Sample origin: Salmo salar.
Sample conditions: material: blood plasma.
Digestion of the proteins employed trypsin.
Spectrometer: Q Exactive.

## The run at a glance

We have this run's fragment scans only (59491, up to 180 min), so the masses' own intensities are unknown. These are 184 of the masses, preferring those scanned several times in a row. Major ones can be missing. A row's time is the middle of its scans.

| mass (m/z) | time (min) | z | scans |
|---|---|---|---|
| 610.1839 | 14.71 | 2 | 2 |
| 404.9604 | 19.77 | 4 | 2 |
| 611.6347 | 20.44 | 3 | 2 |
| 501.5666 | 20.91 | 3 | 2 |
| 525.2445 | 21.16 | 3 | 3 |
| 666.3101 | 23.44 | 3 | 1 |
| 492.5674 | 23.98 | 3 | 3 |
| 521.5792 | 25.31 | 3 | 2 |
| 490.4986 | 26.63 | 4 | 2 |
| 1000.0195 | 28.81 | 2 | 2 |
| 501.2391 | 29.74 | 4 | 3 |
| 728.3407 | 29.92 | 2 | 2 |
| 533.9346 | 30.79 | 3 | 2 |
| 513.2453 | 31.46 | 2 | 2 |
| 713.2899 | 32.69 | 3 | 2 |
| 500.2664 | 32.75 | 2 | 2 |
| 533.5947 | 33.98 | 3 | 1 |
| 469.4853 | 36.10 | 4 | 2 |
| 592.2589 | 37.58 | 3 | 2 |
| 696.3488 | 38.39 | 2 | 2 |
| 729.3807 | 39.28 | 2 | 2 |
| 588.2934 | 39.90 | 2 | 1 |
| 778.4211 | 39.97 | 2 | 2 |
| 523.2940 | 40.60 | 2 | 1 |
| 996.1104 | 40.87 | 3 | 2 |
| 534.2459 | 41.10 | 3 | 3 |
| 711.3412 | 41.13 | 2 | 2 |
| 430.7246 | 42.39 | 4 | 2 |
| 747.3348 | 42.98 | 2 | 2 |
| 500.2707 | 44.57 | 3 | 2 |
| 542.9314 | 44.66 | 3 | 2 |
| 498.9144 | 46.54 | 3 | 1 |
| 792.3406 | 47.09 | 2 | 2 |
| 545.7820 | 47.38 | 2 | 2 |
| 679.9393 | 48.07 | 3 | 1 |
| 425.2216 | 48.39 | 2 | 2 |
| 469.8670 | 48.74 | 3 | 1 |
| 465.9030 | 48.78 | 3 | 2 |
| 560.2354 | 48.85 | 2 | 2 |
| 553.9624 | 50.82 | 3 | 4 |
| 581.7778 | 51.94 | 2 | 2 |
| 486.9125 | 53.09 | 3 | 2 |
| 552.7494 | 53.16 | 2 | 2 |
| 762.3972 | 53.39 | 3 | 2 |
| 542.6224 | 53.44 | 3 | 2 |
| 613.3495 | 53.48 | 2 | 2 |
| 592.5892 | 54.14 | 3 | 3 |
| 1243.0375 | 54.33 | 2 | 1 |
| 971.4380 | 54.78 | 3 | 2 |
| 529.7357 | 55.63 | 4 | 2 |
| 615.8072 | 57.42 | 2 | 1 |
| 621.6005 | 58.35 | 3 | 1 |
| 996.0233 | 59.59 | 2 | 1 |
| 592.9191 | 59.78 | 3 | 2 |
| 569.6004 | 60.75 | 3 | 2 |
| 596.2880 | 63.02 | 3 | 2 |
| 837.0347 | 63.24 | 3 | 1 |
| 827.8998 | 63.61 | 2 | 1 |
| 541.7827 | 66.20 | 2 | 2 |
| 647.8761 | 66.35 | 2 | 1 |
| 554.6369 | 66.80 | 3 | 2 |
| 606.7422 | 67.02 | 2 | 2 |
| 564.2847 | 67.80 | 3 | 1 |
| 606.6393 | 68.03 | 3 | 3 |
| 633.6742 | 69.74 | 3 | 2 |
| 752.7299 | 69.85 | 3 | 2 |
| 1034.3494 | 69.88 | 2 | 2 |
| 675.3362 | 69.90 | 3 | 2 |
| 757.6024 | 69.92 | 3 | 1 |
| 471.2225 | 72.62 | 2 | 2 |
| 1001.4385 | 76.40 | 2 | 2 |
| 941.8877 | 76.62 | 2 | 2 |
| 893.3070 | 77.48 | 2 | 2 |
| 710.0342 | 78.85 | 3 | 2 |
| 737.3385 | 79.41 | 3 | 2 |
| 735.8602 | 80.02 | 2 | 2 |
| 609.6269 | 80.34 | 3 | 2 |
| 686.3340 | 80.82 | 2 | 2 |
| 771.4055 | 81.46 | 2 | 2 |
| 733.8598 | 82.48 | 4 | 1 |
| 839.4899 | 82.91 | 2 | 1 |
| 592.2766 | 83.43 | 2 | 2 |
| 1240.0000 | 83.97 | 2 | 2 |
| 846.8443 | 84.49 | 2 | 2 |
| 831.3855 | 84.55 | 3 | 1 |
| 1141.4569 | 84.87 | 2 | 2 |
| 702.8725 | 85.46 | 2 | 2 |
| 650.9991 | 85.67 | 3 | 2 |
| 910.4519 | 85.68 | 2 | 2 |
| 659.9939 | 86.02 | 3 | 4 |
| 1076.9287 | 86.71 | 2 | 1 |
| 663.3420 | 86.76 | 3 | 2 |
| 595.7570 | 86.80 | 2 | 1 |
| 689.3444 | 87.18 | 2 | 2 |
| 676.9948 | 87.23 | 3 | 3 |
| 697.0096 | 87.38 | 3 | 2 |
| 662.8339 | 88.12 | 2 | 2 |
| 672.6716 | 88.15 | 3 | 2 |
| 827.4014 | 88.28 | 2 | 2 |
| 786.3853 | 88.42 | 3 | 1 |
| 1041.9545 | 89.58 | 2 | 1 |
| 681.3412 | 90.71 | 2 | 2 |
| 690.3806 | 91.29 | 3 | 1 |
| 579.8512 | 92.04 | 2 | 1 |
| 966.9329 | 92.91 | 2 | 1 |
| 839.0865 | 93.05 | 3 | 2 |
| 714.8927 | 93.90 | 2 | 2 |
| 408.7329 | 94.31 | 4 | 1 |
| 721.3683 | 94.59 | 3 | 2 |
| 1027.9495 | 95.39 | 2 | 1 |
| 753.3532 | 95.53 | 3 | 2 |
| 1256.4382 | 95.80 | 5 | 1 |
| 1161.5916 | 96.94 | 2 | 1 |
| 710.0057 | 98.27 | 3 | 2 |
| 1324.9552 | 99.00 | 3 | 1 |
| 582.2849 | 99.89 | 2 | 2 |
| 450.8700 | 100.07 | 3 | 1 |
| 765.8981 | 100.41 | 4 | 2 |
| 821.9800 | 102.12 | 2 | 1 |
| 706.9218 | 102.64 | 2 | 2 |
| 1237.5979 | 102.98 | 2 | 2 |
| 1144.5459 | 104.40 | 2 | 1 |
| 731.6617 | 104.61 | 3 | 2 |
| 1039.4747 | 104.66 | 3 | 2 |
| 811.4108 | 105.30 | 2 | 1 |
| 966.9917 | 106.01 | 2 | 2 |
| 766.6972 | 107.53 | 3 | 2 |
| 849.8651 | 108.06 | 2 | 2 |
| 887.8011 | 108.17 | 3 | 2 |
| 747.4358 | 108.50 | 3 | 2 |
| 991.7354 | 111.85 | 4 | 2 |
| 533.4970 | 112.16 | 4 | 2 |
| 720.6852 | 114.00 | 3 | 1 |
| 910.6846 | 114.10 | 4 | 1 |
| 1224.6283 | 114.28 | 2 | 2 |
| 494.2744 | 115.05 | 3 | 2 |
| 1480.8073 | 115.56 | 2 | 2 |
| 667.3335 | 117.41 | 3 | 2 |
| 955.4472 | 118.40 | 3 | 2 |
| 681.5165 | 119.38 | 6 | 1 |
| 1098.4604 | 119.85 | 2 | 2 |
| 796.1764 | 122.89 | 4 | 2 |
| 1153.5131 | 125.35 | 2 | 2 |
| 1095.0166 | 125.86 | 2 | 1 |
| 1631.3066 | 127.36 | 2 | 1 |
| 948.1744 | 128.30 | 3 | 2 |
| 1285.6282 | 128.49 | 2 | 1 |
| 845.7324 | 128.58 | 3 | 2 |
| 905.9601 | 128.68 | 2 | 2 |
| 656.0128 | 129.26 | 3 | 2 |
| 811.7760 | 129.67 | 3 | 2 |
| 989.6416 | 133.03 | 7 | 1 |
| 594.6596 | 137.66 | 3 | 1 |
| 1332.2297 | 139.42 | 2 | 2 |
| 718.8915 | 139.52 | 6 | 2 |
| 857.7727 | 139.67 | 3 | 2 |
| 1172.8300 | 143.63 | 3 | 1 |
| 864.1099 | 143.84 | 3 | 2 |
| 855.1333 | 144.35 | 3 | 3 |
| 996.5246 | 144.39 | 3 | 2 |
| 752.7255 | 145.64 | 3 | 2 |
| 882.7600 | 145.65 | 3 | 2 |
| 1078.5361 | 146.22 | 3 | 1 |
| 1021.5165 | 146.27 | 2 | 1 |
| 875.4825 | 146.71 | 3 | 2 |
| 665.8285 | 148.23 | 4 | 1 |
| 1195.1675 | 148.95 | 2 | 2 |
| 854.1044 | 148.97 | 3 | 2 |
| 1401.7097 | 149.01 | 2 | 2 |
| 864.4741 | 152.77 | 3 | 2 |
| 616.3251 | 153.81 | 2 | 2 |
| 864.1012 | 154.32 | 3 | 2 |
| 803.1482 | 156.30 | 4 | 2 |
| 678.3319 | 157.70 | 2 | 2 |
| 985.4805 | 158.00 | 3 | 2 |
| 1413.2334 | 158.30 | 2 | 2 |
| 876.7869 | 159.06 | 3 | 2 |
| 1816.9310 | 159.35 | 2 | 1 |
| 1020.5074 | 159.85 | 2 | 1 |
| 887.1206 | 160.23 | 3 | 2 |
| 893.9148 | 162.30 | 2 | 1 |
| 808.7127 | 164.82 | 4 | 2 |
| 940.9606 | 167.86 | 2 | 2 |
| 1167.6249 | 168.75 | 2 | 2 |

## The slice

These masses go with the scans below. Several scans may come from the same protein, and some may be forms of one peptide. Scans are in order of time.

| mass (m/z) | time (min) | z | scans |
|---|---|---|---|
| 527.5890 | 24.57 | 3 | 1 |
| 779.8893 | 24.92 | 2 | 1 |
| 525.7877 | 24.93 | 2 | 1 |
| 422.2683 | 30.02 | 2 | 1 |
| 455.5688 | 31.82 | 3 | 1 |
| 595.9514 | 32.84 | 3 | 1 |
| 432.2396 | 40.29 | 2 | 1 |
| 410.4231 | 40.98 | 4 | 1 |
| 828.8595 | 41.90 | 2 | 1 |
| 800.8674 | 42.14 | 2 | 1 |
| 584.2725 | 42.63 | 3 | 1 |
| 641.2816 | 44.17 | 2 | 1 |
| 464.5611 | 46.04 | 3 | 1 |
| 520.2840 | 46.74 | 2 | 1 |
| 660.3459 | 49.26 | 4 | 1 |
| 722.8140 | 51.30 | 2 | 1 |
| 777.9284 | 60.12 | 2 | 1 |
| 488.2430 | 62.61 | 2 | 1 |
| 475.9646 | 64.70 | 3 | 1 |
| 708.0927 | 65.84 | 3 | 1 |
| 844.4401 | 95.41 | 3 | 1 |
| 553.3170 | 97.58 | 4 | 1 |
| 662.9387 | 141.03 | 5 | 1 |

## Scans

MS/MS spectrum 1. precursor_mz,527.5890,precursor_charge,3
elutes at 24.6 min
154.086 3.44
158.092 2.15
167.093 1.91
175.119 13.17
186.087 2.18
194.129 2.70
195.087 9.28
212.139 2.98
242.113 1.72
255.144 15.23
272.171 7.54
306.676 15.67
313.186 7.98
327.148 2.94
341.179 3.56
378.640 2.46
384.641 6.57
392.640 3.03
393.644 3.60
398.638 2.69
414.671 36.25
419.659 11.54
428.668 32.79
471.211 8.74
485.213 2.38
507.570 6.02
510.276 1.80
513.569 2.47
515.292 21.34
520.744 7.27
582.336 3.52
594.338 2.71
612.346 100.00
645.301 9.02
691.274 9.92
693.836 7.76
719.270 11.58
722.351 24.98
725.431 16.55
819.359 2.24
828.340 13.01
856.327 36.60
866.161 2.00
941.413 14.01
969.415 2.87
Proposed sequence: HGGEQTSHIPSGVPR and a sodium ion in place of a proton (+21.982 Da), position not fixed by the fragments 90%
Protein: Complement C3 (LOC106595495, A0A1S3QRL5)
Annotated peaks: 158.092: y1-NH3; 167.093: a2; 175.119: y1; 195.087: b2; 242.113: internal PSG; 255.144: y2-NH3; 272.171: y2; 306.676: y6(2+); 341.179: internal PSGV; 419.659: b8-H2O(2+); 428.668: b8(2+); 485.213: b9(2+); 515.292: y5; 594.338: y6-H2O; 612.346: y6; 691.274: a7; 693.836: y13(2+); 719.270: b7; 722.351: y14(2+); 725.431: y7; 856.327: b8; 941.413: a9; 969.415: b9

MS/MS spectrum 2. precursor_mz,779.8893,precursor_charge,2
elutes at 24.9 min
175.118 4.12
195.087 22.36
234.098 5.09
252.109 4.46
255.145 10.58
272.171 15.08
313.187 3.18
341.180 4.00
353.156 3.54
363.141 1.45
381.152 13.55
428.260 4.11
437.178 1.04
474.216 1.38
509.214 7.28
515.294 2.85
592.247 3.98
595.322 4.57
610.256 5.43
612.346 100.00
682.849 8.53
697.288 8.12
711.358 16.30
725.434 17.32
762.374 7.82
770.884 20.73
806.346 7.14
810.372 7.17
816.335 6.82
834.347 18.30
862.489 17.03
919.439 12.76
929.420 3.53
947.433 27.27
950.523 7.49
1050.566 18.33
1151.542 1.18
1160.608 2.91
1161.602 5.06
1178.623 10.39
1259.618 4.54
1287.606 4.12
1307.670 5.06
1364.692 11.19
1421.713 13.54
Relative to scan 1, this peptide measures about 21.98 Da lighter. Recurring here: that scan's b2, y1, y2, y5, y6 and y7. Moved by the same mass, divided by the ion's charge: scan 1's b7 to 697.288, b8 to 834.347, b9 to 947.433, b9(2+) to 474.216, y13(2+) to 682.849.
Proposed sequence: HGGEQTSHIPSGVPR 99%
Protein: Complement C3 (LOC106595495, A0A1S3QRL5)
Annotated peaks: 175.118: y1; 195.087: b2; 234.098: b3-H2O; 252.109: b3; 255.145: y2-NH3; 272.171: y2; 341.180: internal PSGV; 353.156: a4; 363.141: b4-H2O; 381.152: b4; 428.260: y4; 474.216: b9(2+); 509.214: b5; 515.294: y5; 592.247: b6-H2O; 595.322: y6-NH3; 610.256: b6; 612.346: y6; 682.849: y13(2+); 697.288: b7; 711.358: y14(2+); 725.434: y7; 770.884: parent-H2O(2+); 816.335: b8-H2O; 834.347: b8; 862.489: y8; 919.439: a9; 929.420: b9-H2O; 947.433: b9; 1050.566: y10; 1160.608: y11-H2O; 1161.602: y11-NH3; 1178.623: y11; 1259.618: a13; 1287.606: b13; 1307.670: y12; 1364.692: y13; 1421.713: y14

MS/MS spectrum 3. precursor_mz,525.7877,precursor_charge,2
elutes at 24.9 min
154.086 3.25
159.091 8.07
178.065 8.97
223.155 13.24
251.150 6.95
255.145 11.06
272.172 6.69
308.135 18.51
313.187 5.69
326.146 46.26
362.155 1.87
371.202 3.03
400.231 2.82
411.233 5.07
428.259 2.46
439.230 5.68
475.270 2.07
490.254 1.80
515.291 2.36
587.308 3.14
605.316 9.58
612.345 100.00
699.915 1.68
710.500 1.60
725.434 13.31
Compared with scan 2, this peptide measures about 508.20 Da lighter. Recurring here: scan 2's y2, y4, y5, y6 and y7. Moved by the same mass: scan 2's b8 to 326.146 (b3 here), b9 to 439.230 (b4 here).
Proposed sequence: TSHIPSGVPR 99%
Protein: Complement C3 (LOC106595495, A0A1S3QRL5)
Annotated peaks: 223.155: internal HI-CO; 251.150: internal HI; 255.145: y2-NH3; 272.172: y2; 308.135: b3-H2O; 326.146: b3; 411.233: y4-NH3; 428.259: y4; 439.230: b4; 475.270: y9(2+); 515.291: y5; 605.316: b6-H2O; 612.345: y6; 725.434: y7

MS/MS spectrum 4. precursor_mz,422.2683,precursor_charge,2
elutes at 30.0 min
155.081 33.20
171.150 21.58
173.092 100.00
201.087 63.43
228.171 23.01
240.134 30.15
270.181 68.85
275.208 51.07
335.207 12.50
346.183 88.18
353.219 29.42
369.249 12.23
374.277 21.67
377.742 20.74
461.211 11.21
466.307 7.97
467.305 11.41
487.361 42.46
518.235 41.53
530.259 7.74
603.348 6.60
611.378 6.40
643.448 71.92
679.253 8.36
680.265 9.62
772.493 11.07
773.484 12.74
Proposed sequence: AEGVLVKK 99%
Protein: Complement C3 (LOC106595495, A0A1S3QRL5)
Annotated peaks: 173.092: a2; 201.087: b2; 228.171: internal VK; 270.181: internal GVL; 275.208: y2; 369.249: internal GVLV; 374.277: y3; 377.742: y7-H2O(2+); 487.361: y4; 643.448: y6; 772.493: y7

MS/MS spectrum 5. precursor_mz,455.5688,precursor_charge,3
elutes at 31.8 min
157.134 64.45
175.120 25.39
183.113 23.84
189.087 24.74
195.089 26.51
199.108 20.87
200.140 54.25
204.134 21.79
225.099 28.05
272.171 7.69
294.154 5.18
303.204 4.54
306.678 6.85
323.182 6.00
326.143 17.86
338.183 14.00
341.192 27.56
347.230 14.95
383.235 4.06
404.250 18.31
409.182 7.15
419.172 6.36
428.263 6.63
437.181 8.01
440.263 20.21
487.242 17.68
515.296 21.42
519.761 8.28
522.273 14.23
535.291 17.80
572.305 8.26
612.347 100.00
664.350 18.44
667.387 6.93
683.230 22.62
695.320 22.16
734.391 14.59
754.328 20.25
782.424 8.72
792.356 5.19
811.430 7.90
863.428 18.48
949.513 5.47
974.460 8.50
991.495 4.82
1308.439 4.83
Against scan 2, this peptide measures about 194.08 Da lighter. Recurring here: that scan's y1, y2, y4, y5 and y6.
Proposed sequence: GEQTSHIPSGVPR 99%
Protein: Complement C3 (LOC106595495, A0A1S3QRL5)
Annotated peaks: 175.120: y1; 272.171: y2; 306.678: y6(2+); 338.183: internal SHI; 428.263: y4; 515.296: y5; 612.347: y6

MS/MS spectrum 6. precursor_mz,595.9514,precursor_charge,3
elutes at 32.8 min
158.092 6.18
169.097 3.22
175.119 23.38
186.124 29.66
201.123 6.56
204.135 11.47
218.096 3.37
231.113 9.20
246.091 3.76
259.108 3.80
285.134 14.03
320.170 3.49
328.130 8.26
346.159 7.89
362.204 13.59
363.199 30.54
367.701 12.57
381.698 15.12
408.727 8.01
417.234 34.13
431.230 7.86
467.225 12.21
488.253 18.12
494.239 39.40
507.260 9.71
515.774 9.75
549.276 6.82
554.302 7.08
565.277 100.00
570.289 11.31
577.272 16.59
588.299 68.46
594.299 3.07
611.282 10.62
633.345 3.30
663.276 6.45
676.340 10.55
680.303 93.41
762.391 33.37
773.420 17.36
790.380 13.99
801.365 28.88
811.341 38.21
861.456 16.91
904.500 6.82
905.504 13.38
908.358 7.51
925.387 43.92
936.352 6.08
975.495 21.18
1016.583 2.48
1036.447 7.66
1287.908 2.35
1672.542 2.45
Proposed sequence: GKYRQEVNMDAMSTR 99%
Protein: Complement C3 (LOC106595495, A0A1S3QRL5)
Annotated peaks: 158.092: y1-NH3; 169.097: b2-NH3; 175.119: y1; 186.124: b2; 218.096: internal NM-CO; 246.091: internal NM; 320.170: internal YR; 363.199: y3; 381.698: b6(2+); 431.230: b7(2+); 488.253: b8(2+); 494.239: y4; 565.277: y5; 577.272: internal YRQE; 611.282: b10(2+); 633.345: b5; 663.276: y6-NH3; 680.303: y6; 762.391: b6; 811.341: y7; 861.456: b7; 908.358: y8-NH3; 925.387: y8; 975.495: b8

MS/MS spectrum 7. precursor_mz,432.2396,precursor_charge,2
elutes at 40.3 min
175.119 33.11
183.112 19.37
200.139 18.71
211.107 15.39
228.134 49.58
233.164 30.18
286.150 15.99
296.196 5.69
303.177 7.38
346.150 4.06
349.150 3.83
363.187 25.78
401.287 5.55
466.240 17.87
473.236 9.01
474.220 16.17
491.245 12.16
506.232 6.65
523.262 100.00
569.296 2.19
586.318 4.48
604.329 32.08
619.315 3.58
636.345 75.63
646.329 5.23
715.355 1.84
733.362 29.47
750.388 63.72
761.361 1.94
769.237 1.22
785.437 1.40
Proposed sequence: INIGYQR 99%
Protein: Complement C3 (LOC106595495, A0A1S3QRL5)
Annotated peaks: 175.119: y1; 200.139: a2; 211.107: b2-NH3; 228.134: b2; 286.150: y2-NH3; 303.177: y2; 349.150: internal GYQ; 466.240: y3; 506.232: y4-NH3; 523.262: y4; 619.315: y5-NH3; 636.345: y5; 733.362: y6-NH3; 750.388: y6

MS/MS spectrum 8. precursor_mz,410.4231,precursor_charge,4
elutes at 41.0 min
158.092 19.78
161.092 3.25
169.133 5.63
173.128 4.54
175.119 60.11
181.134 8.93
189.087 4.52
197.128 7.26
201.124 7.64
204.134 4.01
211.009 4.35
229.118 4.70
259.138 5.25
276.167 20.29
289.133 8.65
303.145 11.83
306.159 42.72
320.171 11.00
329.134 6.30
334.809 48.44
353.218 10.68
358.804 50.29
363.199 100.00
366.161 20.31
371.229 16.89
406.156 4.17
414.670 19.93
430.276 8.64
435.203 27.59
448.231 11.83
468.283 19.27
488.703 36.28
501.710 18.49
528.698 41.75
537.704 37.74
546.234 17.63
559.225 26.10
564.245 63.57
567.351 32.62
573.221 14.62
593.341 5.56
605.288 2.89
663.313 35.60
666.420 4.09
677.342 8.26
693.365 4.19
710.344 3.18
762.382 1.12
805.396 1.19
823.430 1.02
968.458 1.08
Compared with scan 6, this peptide measures about 147.17 Da lighter. Recurring here: that scan's y1 and y3. Moved by the same mass, divided by the ion's charge: scan 6's b8(2+) to 414.670 (b6(2+) here), b10(2+) to 537.704 (b8(2+) here).
Proposed sequence: YRQEVNMDAMSTR, carrying a calcium ion in place of two protons (+37.947 Da) at an undetermined site 90%
Protein: Complement C3 (LOC106595495, A0A1S3QRL5)
Annotated peaks: 158.092: y1-NH3; 175.119: y1; 259.138: y2-NH3; 276.167: y2; 303.145: b2-NH3; 320.171: b2; 363.199: y3; 406.156: b6-NH3(2+); 414.670: b6(2+); 448.231: b3; 528.698: b8-H2O(2+); 537.704: b8(2+); 573.221: b9(2+)

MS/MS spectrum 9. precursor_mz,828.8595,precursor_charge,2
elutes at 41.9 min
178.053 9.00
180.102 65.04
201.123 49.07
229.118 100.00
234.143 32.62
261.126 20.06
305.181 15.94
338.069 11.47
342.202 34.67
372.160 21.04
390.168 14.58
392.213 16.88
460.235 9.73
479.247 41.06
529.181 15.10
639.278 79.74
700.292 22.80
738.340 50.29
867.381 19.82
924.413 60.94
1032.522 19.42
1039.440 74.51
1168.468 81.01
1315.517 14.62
Proposed sequence: VELM(+15.99)EN(+0.98)GEVC(+57.02)SSASK 99%
Protein: Complement C3 (LOC106595495, A0A1S3QRL5)
Annotated peaks: 201.123: a2; 229.118: b2; 234.143: y2; 261.126: internal LM(+15.99); 305.181: y3; 342.202: b3; 372.160: internal ELM(+15.99)-H2O; 390.168: internal ELM(+15.99); 392.213: y4; 479.247: y5; 639.278: y6; 738.340: y7; 867.381: y8; 924.413: y9; 1039.440: y10; 1168.468: y11; 1315.517: y12

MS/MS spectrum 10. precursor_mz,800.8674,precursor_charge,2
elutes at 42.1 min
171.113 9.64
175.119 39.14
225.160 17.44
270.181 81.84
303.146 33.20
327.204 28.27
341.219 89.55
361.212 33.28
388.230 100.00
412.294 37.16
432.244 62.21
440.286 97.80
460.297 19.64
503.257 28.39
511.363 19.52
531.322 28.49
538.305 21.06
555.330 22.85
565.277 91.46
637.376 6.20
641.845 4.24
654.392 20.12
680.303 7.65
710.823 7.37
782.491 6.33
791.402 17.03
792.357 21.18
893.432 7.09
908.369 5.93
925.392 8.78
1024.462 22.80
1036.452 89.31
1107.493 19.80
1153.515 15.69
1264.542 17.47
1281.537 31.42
Against scan 6, the neutral mass is about 185.11 Da lighter. Shared peaks include scan 6's y1, y5, y6 and y8.
Proposed sequence: YRQEVNMDAMSTR 99%
Protein: Complement C3 (LOC106595495, A0A1S3QRL5)
Annotated peaks: 175.119: y1; 303.146: b2-NH3; 565.277: y5; 680.303: y6; 710.823: y12-NH3(2+); 792.357: parent-NH3(2+); 908.369: y8-NH3; 925.392: y8; 1024.462: y9; 1036.452: b8; 1107.493: b9; 1153.515: y10; 1264.542: y11-NH3; 1281.537: y11

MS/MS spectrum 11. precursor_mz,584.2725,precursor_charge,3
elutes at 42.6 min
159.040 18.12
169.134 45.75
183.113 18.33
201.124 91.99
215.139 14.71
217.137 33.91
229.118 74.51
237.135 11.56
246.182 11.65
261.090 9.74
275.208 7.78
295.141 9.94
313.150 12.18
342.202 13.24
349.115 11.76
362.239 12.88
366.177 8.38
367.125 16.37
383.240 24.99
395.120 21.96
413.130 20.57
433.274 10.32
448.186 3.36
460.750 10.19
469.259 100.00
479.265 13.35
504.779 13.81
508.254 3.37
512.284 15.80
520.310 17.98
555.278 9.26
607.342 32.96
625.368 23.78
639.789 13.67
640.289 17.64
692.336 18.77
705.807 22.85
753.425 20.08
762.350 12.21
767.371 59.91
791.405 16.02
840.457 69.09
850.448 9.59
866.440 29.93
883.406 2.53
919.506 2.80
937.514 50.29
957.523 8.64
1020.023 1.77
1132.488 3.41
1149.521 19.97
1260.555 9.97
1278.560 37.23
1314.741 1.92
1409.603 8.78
Compared with scan 9, this peptide measures about 94.09 Da heavier. Shared peaks include scan 9's b2 and b3. Shifted by that mass: that scan's y12 to 1409.603 (y13 here).
Proposed sequence: VELMEN(-17.03)GEVC(+57.02)SSASKK 70%
Protein: Complement C3 (LOC106595495, A0A1S3QRL5), if the peptide is right
Annotated peaks: 201.124: a2; 229.118: b2; 275.208: y2; 342.202: b3; 362.239: y3; 413.130: internal EN(-17.03)GE; 433.274: y4; 520.310: y5; 607.342: y6; 639.789: y12(2+); 640.289: y12(2+) M+1; 767.371: y7; 866.440: y8; 1132.488: y11-NH3; 1149.521: y11; 1260.555: y12-H2O; 1278.560: y12; 1409.603: y13

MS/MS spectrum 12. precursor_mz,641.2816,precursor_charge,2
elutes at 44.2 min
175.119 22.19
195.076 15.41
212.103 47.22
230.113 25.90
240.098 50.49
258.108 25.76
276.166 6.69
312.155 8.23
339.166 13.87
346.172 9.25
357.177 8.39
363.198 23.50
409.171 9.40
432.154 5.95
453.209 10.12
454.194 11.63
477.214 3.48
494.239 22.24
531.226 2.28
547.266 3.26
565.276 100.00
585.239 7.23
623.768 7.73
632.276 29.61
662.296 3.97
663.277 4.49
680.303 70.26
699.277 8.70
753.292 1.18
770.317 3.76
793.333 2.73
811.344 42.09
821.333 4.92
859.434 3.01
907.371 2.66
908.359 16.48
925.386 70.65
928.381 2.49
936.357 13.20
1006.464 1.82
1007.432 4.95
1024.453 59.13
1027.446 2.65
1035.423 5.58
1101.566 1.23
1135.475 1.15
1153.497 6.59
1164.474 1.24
Relative to scan 10, this peptide measures about 319.17 Da lighter. Shared peaks include scan 10's y1, y5, y6, y8, y9 and y10.
Proposed sequence: QEVNMDAMSTR 99%
Protein: Complement C3 (LOC106595495, A0A1S3QRL5)
Annotated peaks: 175.119: y1; 230.113: a2; 240.098: b2-H2O; 258.108: b2; 276.166: y2; 339.166: b3-H2O; 346.172: y3-NH3; 357.177: b3; 363.198: y3; 432.154: internal NMDA; 453.209: b4-H2O; 454.194: b4-NH3; 477.214: y4-NH3; 494.239: y4; 547.266: y5-H2O; 565.276: y5; 585.239: b5-NH3; 632.276: parent-H2O(2+); 662.296: y6-H2O; 663.277: y6-NH3; 680.303: y6; 699.277: b6-H2O; 770.317: b7-H2O; 793.333: y7-H2O; 811.344: y7; 907.371: y8-H2O; 908.359: y8-NH3; 925.386: y8; 1007.432: y9-NH3; 1024.453: y9; 1153.497: y10

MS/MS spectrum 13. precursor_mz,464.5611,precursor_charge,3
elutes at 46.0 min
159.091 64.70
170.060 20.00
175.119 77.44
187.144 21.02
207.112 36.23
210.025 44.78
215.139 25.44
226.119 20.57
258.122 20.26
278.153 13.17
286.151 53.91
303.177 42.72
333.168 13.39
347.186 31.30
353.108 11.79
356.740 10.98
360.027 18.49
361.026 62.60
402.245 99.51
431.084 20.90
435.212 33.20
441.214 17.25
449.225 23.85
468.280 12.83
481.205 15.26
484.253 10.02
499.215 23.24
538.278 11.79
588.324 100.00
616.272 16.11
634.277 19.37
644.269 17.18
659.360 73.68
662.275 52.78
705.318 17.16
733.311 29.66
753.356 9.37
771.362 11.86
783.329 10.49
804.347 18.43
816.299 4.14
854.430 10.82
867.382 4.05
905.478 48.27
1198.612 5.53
Proposed sequence: KED(-18.01)GSYAAWVQR 60% / KE(-18.01)DGSYAAWVQR 15% / KEDGS(-18.01)YAAWVQR 10%
These differ only in where the modification sits.
Protein: Complement C3 (LOC106595495, A0A1S3QRL5)
Annotated peaks (first sequence): 159.091: imm(W); 175.119: y1; 258.122: internal AW; 286.151: y2-NH3; 303.177: y2; 402.245: y3; 481.205: b5-H2O; 499.215: b5; 588.324: y4; 634.277: a6; 644.269: b6-H2O; 659.360: y5; 662.275: b6; 705.318: a7; 733.311: b7; 804.347: b8

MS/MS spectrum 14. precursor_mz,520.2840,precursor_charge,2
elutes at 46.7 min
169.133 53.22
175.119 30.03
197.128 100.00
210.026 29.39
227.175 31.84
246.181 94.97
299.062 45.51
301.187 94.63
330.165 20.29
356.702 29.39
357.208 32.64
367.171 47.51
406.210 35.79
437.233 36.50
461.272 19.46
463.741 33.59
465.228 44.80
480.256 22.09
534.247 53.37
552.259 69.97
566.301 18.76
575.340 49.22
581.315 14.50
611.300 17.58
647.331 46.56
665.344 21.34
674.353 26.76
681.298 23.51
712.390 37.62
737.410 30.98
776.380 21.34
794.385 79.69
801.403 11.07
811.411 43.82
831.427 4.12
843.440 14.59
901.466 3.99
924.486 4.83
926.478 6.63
Proposed sequence: none found

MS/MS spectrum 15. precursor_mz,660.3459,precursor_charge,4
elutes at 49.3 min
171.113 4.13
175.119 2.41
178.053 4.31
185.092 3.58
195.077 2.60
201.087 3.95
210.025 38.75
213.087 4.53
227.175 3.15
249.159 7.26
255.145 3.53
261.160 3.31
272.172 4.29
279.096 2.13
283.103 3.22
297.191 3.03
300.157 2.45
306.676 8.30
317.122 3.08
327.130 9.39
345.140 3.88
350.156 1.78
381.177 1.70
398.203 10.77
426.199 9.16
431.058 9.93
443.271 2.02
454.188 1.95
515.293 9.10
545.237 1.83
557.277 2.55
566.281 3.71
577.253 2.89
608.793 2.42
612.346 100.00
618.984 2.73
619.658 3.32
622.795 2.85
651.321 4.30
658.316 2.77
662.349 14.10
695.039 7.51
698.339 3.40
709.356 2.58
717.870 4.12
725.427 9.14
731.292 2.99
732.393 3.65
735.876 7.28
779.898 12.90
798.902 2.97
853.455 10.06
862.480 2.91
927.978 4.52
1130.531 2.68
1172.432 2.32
Compared with scan 2, this peptide measures about 1079.59 Da heavier. Shared peaks include that scan's y1, y2, y5, y6, y7 and y8.
Proposed sequence: ETNVLLNPAKHGGEQTSHIPSGVPR 90%
Protein: Complement C3 (LOC106595495, A0A1S3QRL5)
Annotated peaks: 175.119: y1; 185.092: internal PS; 213.087: b2-H2O; 227.175: internal LL; 255.145: y2-NH3; 272.172: y2; 297.191: internal PAK; 306.676: y6(2+); 327.130: b3-H2O; 345.140: b3; 426.199: b4-H2O; 515.293: y5; 612.346: y6; 618.984: y18(3+); 725.427: y7; 732.393: y21(3+); 862.480: y8; 927.978: y18(2+)

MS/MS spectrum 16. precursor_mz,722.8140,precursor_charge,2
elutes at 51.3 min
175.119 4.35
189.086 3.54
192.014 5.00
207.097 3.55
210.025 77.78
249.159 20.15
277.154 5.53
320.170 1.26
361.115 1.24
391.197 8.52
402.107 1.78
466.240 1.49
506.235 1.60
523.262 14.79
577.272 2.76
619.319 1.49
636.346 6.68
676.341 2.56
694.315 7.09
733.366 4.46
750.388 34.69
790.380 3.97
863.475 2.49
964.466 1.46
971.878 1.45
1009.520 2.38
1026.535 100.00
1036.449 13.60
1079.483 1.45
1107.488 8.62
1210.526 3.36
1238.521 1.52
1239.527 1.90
Proposed sequence: YRQEVNMDAMST 90%
Protein: Complement C3 (LOC106595495, A0A1S3QRL5)
Annotated peaks: 189.086: y2-H2O; 207.097: y2; 320.170: b2; 577.272: b4; 676.341: b5; 790.380: b6; 1036.449: b8; 1107.488: b9; 1210.526: a10; 1238.521: b10; 1239.527: b10 M+1

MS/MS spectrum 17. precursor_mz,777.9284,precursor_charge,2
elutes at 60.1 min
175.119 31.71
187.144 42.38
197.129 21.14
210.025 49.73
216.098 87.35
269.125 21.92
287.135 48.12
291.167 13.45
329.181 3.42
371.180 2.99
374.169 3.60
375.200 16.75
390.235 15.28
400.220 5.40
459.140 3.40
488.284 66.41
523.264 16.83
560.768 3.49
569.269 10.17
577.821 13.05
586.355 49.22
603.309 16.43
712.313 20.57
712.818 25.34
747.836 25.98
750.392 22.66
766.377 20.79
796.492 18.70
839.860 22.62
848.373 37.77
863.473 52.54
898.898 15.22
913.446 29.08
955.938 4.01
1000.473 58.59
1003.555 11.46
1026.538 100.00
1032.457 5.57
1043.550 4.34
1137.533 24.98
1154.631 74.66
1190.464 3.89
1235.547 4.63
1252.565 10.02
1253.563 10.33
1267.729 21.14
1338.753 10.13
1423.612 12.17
Proposed sequence: NTAIKYINIGYQR picked at isotope +1 99%
Protein: Complement C3 (LOC106595495, A0A1S3QRL5)
Annotated peaks: 175.119: y1; 216.098: b2; 269.125: b3-H2O; 287.135: b3; 400.220: b4; 523.264: y4; 577.821: y9(2+); 750.392: y6; 863.473: y7; 1026.538: y8; 1154.631: y9; 1267.729: y10; 1338.753: y11

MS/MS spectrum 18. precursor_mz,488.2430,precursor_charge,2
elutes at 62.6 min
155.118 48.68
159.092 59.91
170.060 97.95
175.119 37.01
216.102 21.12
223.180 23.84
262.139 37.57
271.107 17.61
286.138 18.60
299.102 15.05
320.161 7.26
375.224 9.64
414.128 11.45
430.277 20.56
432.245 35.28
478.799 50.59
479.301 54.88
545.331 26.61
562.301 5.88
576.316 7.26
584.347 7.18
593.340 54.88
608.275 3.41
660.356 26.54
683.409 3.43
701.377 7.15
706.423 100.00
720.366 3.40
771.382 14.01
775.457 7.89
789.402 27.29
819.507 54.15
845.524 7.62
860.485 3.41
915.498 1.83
Proposed sequence: WEDIGLDK 99%
Protein: Complement C3 (LOC106595495, A0A1S3QRL5)
Annotated peaks: 159.092: imm(W); 262.139: y2; 286.138: internal DIG; 375.224: y3; 432.245: y4; 545.331: y5; 660.356: y6; 771.382: y7-H2O; 789.402: y7

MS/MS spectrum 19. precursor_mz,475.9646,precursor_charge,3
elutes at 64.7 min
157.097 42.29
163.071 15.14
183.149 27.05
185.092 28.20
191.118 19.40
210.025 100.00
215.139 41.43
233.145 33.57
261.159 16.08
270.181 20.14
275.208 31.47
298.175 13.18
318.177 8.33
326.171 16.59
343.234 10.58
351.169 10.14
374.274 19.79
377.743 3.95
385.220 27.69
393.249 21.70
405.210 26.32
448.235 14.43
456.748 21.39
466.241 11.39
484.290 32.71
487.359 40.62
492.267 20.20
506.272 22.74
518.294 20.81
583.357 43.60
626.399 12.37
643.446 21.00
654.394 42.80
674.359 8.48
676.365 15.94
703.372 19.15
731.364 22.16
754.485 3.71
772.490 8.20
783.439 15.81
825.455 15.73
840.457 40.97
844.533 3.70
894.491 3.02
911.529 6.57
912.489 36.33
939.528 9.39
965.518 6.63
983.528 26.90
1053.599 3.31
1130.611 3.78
Compared with scan 4, this peptide measures about 582.35 Da heavier. Recurring here: that scan's y2, y3, y4, y6 and y7. Moved by the same mass: scan 4's b2 to 783.439 (b7 here).
Proposed sequence: DLRVVAEGVLVKK 99%
Protein: Complement C3 (LOC106595495, A0A1S3QRL5)
Annotated peaks: 270.181: internal VVA; 275.208: y2; 374.274: y3; 377.743: y7-H2O(2+); 385.220: b3; 484.290: b4; 487.359: y4; 518.294: b10-NH3(2+); 583.357: b5; 626.399: a6; 643.446: y6; 654.394: b6; 754.485: y7-H2O; 772.490: y7; 783.439: b7; 840.457: b8; 911.529: a9; 939.528: b9

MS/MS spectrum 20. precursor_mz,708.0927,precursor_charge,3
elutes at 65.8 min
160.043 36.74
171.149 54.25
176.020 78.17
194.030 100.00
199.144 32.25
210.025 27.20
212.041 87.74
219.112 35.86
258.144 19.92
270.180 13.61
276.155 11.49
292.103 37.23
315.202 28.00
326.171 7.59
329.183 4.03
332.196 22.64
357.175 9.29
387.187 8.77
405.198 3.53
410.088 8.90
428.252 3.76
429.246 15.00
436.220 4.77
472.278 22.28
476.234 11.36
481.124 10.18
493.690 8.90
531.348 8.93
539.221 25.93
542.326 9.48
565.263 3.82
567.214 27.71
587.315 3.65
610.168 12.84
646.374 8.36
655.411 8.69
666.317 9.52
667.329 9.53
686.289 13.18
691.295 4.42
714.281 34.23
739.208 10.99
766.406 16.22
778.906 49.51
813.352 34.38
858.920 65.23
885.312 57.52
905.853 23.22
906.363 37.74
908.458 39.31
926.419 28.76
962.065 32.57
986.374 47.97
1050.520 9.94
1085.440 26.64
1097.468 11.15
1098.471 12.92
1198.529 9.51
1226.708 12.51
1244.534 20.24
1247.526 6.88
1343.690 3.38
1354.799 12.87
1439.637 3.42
Proposed sequence: VVAEGVLVKKETNVLLNPAK picked at isotope +1 90%
Protein: Complement C3 (LOC106595495, A0A1S3QRL5)
Annotated peaks: 171.149: a2; 199.144: b2; 270.180: b3; 315.202: y3; 429.246: y4; 542.326: y5; 655.411: y6; 962.065: y18(2+); 1226.708: y11; 1354.799: y12

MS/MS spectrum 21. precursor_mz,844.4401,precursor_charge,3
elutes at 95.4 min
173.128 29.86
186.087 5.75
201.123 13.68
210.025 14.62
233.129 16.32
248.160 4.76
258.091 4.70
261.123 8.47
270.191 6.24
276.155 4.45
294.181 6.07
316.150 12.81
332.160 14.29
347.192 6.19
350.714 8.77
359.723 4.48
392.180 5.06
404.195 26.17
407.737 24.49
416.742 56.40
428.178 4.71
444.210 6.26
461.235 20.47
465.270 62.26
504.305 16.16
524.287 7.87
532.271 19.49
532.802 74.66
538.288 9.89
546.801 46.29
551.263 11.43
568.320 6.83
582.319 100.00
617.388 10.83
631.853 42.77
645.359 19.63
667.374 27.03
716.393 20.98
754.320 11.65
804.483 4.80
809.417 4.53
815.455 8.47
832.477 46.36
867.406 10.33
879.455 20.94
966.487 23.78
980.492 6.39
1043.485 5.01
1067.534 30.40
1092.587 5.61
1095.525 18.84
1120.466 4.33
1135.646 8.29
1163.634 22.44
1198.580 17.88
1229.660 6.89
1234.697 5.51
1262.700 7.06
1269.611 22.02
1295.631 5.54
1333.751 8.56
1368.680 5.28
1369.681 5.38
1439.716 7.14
Proposed sequence: RLPHLTNPYAVAMTSYALANAEK 99%
Protein: Complement C3 (LOC106595495, A0A1S3QRL5)
Annotated peaks: 186.087: internal AN; 233.129: internal PY-CO; 261.123: internal PY; 270.191: b2; 276.155: y2; 332.160: internal PYA; 347.192: y3; 350.714: b6-H2O(2+); 359.723: b6(2+); 407.737: b7-H2O(2+); 416.742: b7(2+); 444.210: y4-NH3; 461.235: y4; 465.270: b8(2+); 504.305: b4; 532.271: y5; 538.288: b9-NH3(2+); 546.801: b9(2+); 582.319: b10(2+); 617.388: b5; 631.853: b11(2+); 645.359: y6; 667.374: b12(2+); 716.393: y7; 804.483: a7; 815.455: b7-NH3; 832.477: b7; 879.455: y8; 966.487: y9; 1067.534: y10; 1092.587: b9; 1163.634: b10; 1198.580: y11; 1234.697: a11; 1262.700: b11; 1269.611: y12; 1368.680: y13; 1369.681: y13 M+1; 1439.716: y14

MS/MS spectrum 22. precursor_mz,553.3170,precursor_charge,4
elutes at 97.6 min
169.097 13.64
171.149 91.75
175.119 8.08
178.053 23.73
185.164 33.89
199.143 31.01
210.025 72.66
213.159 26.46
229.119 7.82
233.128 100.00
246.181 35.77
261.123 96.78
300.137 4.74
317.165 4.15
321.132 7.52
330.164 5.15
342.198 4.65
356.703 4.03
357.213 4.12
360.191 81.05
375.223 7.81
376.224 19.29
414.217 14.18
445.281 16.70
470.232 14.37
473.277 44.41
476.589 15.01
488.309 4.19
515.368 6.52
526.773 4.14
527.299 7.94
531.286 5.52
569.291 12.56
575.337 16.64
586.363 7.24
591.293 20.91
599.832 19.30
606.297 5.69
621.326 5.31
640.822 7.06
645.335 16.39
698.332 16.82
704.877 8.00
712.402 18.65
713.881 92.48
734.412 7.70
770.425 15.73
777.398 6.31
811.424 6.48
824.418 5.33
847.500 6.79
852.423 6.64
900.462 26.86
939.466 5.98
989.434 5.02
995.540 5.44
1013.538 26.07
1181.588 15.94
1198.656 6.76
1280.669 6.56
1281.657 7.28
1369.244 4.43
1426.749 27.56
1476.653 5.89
Proposed sequence: VVPYVIIPMK(+57.02)LGMHSIEVK 90%
Protein: Complement C3 (LOC106595495, A0A1S3QRL5)
Annotated peaks: 171.149: a2; 199.143: b2; 246.181: y2; 330.164: internal SIE; 356.703: y6(2+); 357.213: y3-H2O; 360.191: internal VPY; 375.223: y3; 376.224: internal YVI; 414.217: internal PMK(+57.02); 473.277: internal PYVI; 488.309: y4; 527.299: internal IPMK(+57.02); 575.337: y5; 586.363: internal PYVII; 599.832: y10(2+); 704.877: y12-H2O(2+); 712.402: y6; 713.881: y12(2+); 770.425: y13(2+); 900.462: y8; 995.540: y9-H2O; 1013.538: y9; 1198.656: y10; 1426.749: y12

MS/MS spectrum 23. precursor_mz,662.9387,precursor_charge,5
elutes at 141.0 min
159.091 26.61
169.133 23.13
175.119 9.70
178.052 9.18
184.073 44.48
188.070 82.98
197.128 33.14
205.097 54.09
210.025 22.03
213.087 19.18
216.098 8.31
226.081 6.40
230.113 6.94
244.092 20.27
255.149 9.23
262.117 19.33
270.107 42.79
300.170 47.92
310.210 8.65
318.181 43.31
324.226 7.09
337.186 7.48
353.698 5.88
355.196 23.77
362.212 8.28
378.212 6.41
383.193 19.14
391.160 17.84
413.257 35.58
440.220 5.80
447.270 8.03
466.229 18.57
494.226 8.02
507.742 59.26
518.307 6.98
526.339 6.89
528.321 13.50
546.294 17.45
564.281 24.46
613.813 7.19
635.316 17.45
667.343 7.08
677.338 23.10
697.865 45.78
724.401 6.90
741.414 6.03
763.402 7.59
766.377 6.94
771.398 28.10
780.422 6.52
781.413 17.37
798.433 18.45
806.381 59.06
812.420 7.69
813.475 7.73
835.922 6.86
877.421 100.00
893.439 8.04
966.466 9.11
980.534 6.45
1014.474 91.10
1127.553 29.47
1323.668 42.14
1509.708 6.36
Proposed sequence: WLILNTQQPDGIFNEFAPVIHAEMTGNVR 99%
Protein: Complement C3 (LOC106595495, A0A1S3QRL5)
Annotated peaks: 159.091: imm(W); 169.133: internal PV-CO; 175.119: y1; 197.128: internal PV; 213.087: internal PD; 216.098: internal NT; 226.081: internal NE-H2O; 230.113: internal TQ; 244.092: internal NE; 262.117: internal FN; 270.107: internal PDG; 300.170: b2; 310.210: internal PVI; 318.181: internal GIF; 383.193: internal PDGI; 391.160: internal FNE; 413.257: b3; 447.270: internal PVIH; 507.742: y9(2+); 518.307: internal PVIHA; 526.339: b4; 546.294: y5; 564.281: y10(2+); 613.813: y11(2+); 677.338: y6; 697.865: y13(2+); 724.401: b6-NH3; 771.398: y14(2+); 806.381: y7; 835.922: y15(2+); 877.421: y8; 966.466: y17(2+); 980.534: b8-NH3; 1014.474: y9; 1127.553: y10; 1323.668: y12

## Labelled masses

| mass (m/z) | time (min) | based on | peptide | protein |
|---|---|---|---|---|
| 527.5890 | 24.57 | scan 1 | HGGEQTSHIPSGVPR and a sodium ion in place of a proton (+21.982 Da), position not fixed by the fragments | Complement C3 (A0A1S3QRL5) |
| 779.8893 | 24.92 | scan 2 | HGGEQTSHIPSGVPR | Complement C3 (A0A1S3QRL5) |
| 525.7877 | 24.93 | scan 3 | TSHIPSGVPR | Complement C3 (A0A1S3QRL5) |
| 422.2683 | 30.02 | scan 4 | AEGVLVKK | Complement C3 (A0A1S3QRL5) |
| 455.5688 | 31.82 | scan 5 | GEQTSHIPSGVPR | Complement C3 (A0A1S3QRL5) |
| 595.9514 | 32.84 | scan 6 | GKYRQEVNMDAMSTR | Complement C3 (A0A1S3QRL5) |
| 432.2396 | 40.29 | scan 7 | INIGYQR | Complement C3 (A0A1S3QRL5) |
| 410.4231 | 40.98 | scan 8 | YRQEVNMDAMSTR with a calcium ion in place of two protons (+37.947 Da) (unlocalised) | Complement C3 (A0A1S3QRL5) |
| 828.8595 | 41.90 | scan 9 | VELM(+15.99)EN(+0.98)GEVC(+57.02)SSASK | Complement C3 (A0A1S3QRL5) |
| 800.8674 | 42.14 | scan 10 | YRQEVNMDAMSTR | Complement C3 (A0A1S3QRL5) |
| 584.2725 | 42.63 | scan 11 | VELMEN(-17.03)GEVC(+57.02)SSASKK (uncertain) | Complement C3 (A0A1S3QRL5), if the peptide is right |
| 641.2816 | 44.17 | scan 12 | QEVNMDAMSTR | Complement C3 (A0A1S3QRL5) |
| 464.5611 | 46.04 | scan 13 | KED(-18.01)GSYAAWVQR (site uncertain) | Complement C3 (A0A1S3QRL5) |
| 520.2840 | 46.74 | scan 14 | unlabelled | - |
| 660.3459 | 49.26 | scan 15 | ETNVLLNPAKHGGEQTSHIPSGVPR | Complement C3 (A0A1S3QRL5) |
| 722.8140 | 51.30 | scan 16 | YRQEVNMDAMST | Complement C3 (A0A1S3QRL5) |
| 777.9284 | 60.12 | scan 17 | NTAIKYINIGYQR picked at isotope +1 | Complement C3 (A0A1S3QRL5) |
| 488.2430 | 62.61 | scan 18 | WEDIGLDK | Complement C3 (A0A1S3QRL5) |
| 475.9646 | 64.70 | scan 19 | DLRVVAEGVLVKK | Complement C3 (A0A1S3QRL5) |
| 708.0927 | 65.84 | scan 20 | VVAEGVLVKKETNVLLNPAK picked at isotope +1 | Complement C3 (A0A1S3QRL5) |
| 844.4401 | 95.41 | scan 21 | RLPHLTNPYAVAMTSYALANAEK | Complement C3 (A0A1S3QRL5) |
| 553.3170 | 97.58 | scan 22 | VVPYVIIPMK(+57.02)LGMHSIEVK | Complement C3 (A0A1S3QRL5) |
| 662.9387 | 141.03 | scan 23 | WLILNTQQPDGIFNEFAPVIHAEMTGNVR | Complement C3 (A0A1S3QRL5) |

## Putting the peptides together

- Scans 1, 2, 3, 4, 5, 6, 7, 8, 9, 10, 12, 13, 15, 16, 17, 18, 19, 20, 21, 22 and 23: 19 peptides of Complement C3 (LOC106595495, A0A1S3QRL5). These scans cover residues 868-882, 884-917, 932-969, 1036-1043, 1045-1057, 1063-1074, 1108-1136 and 1180-1202 of its 1664 residues. Scan 11 may belong here too.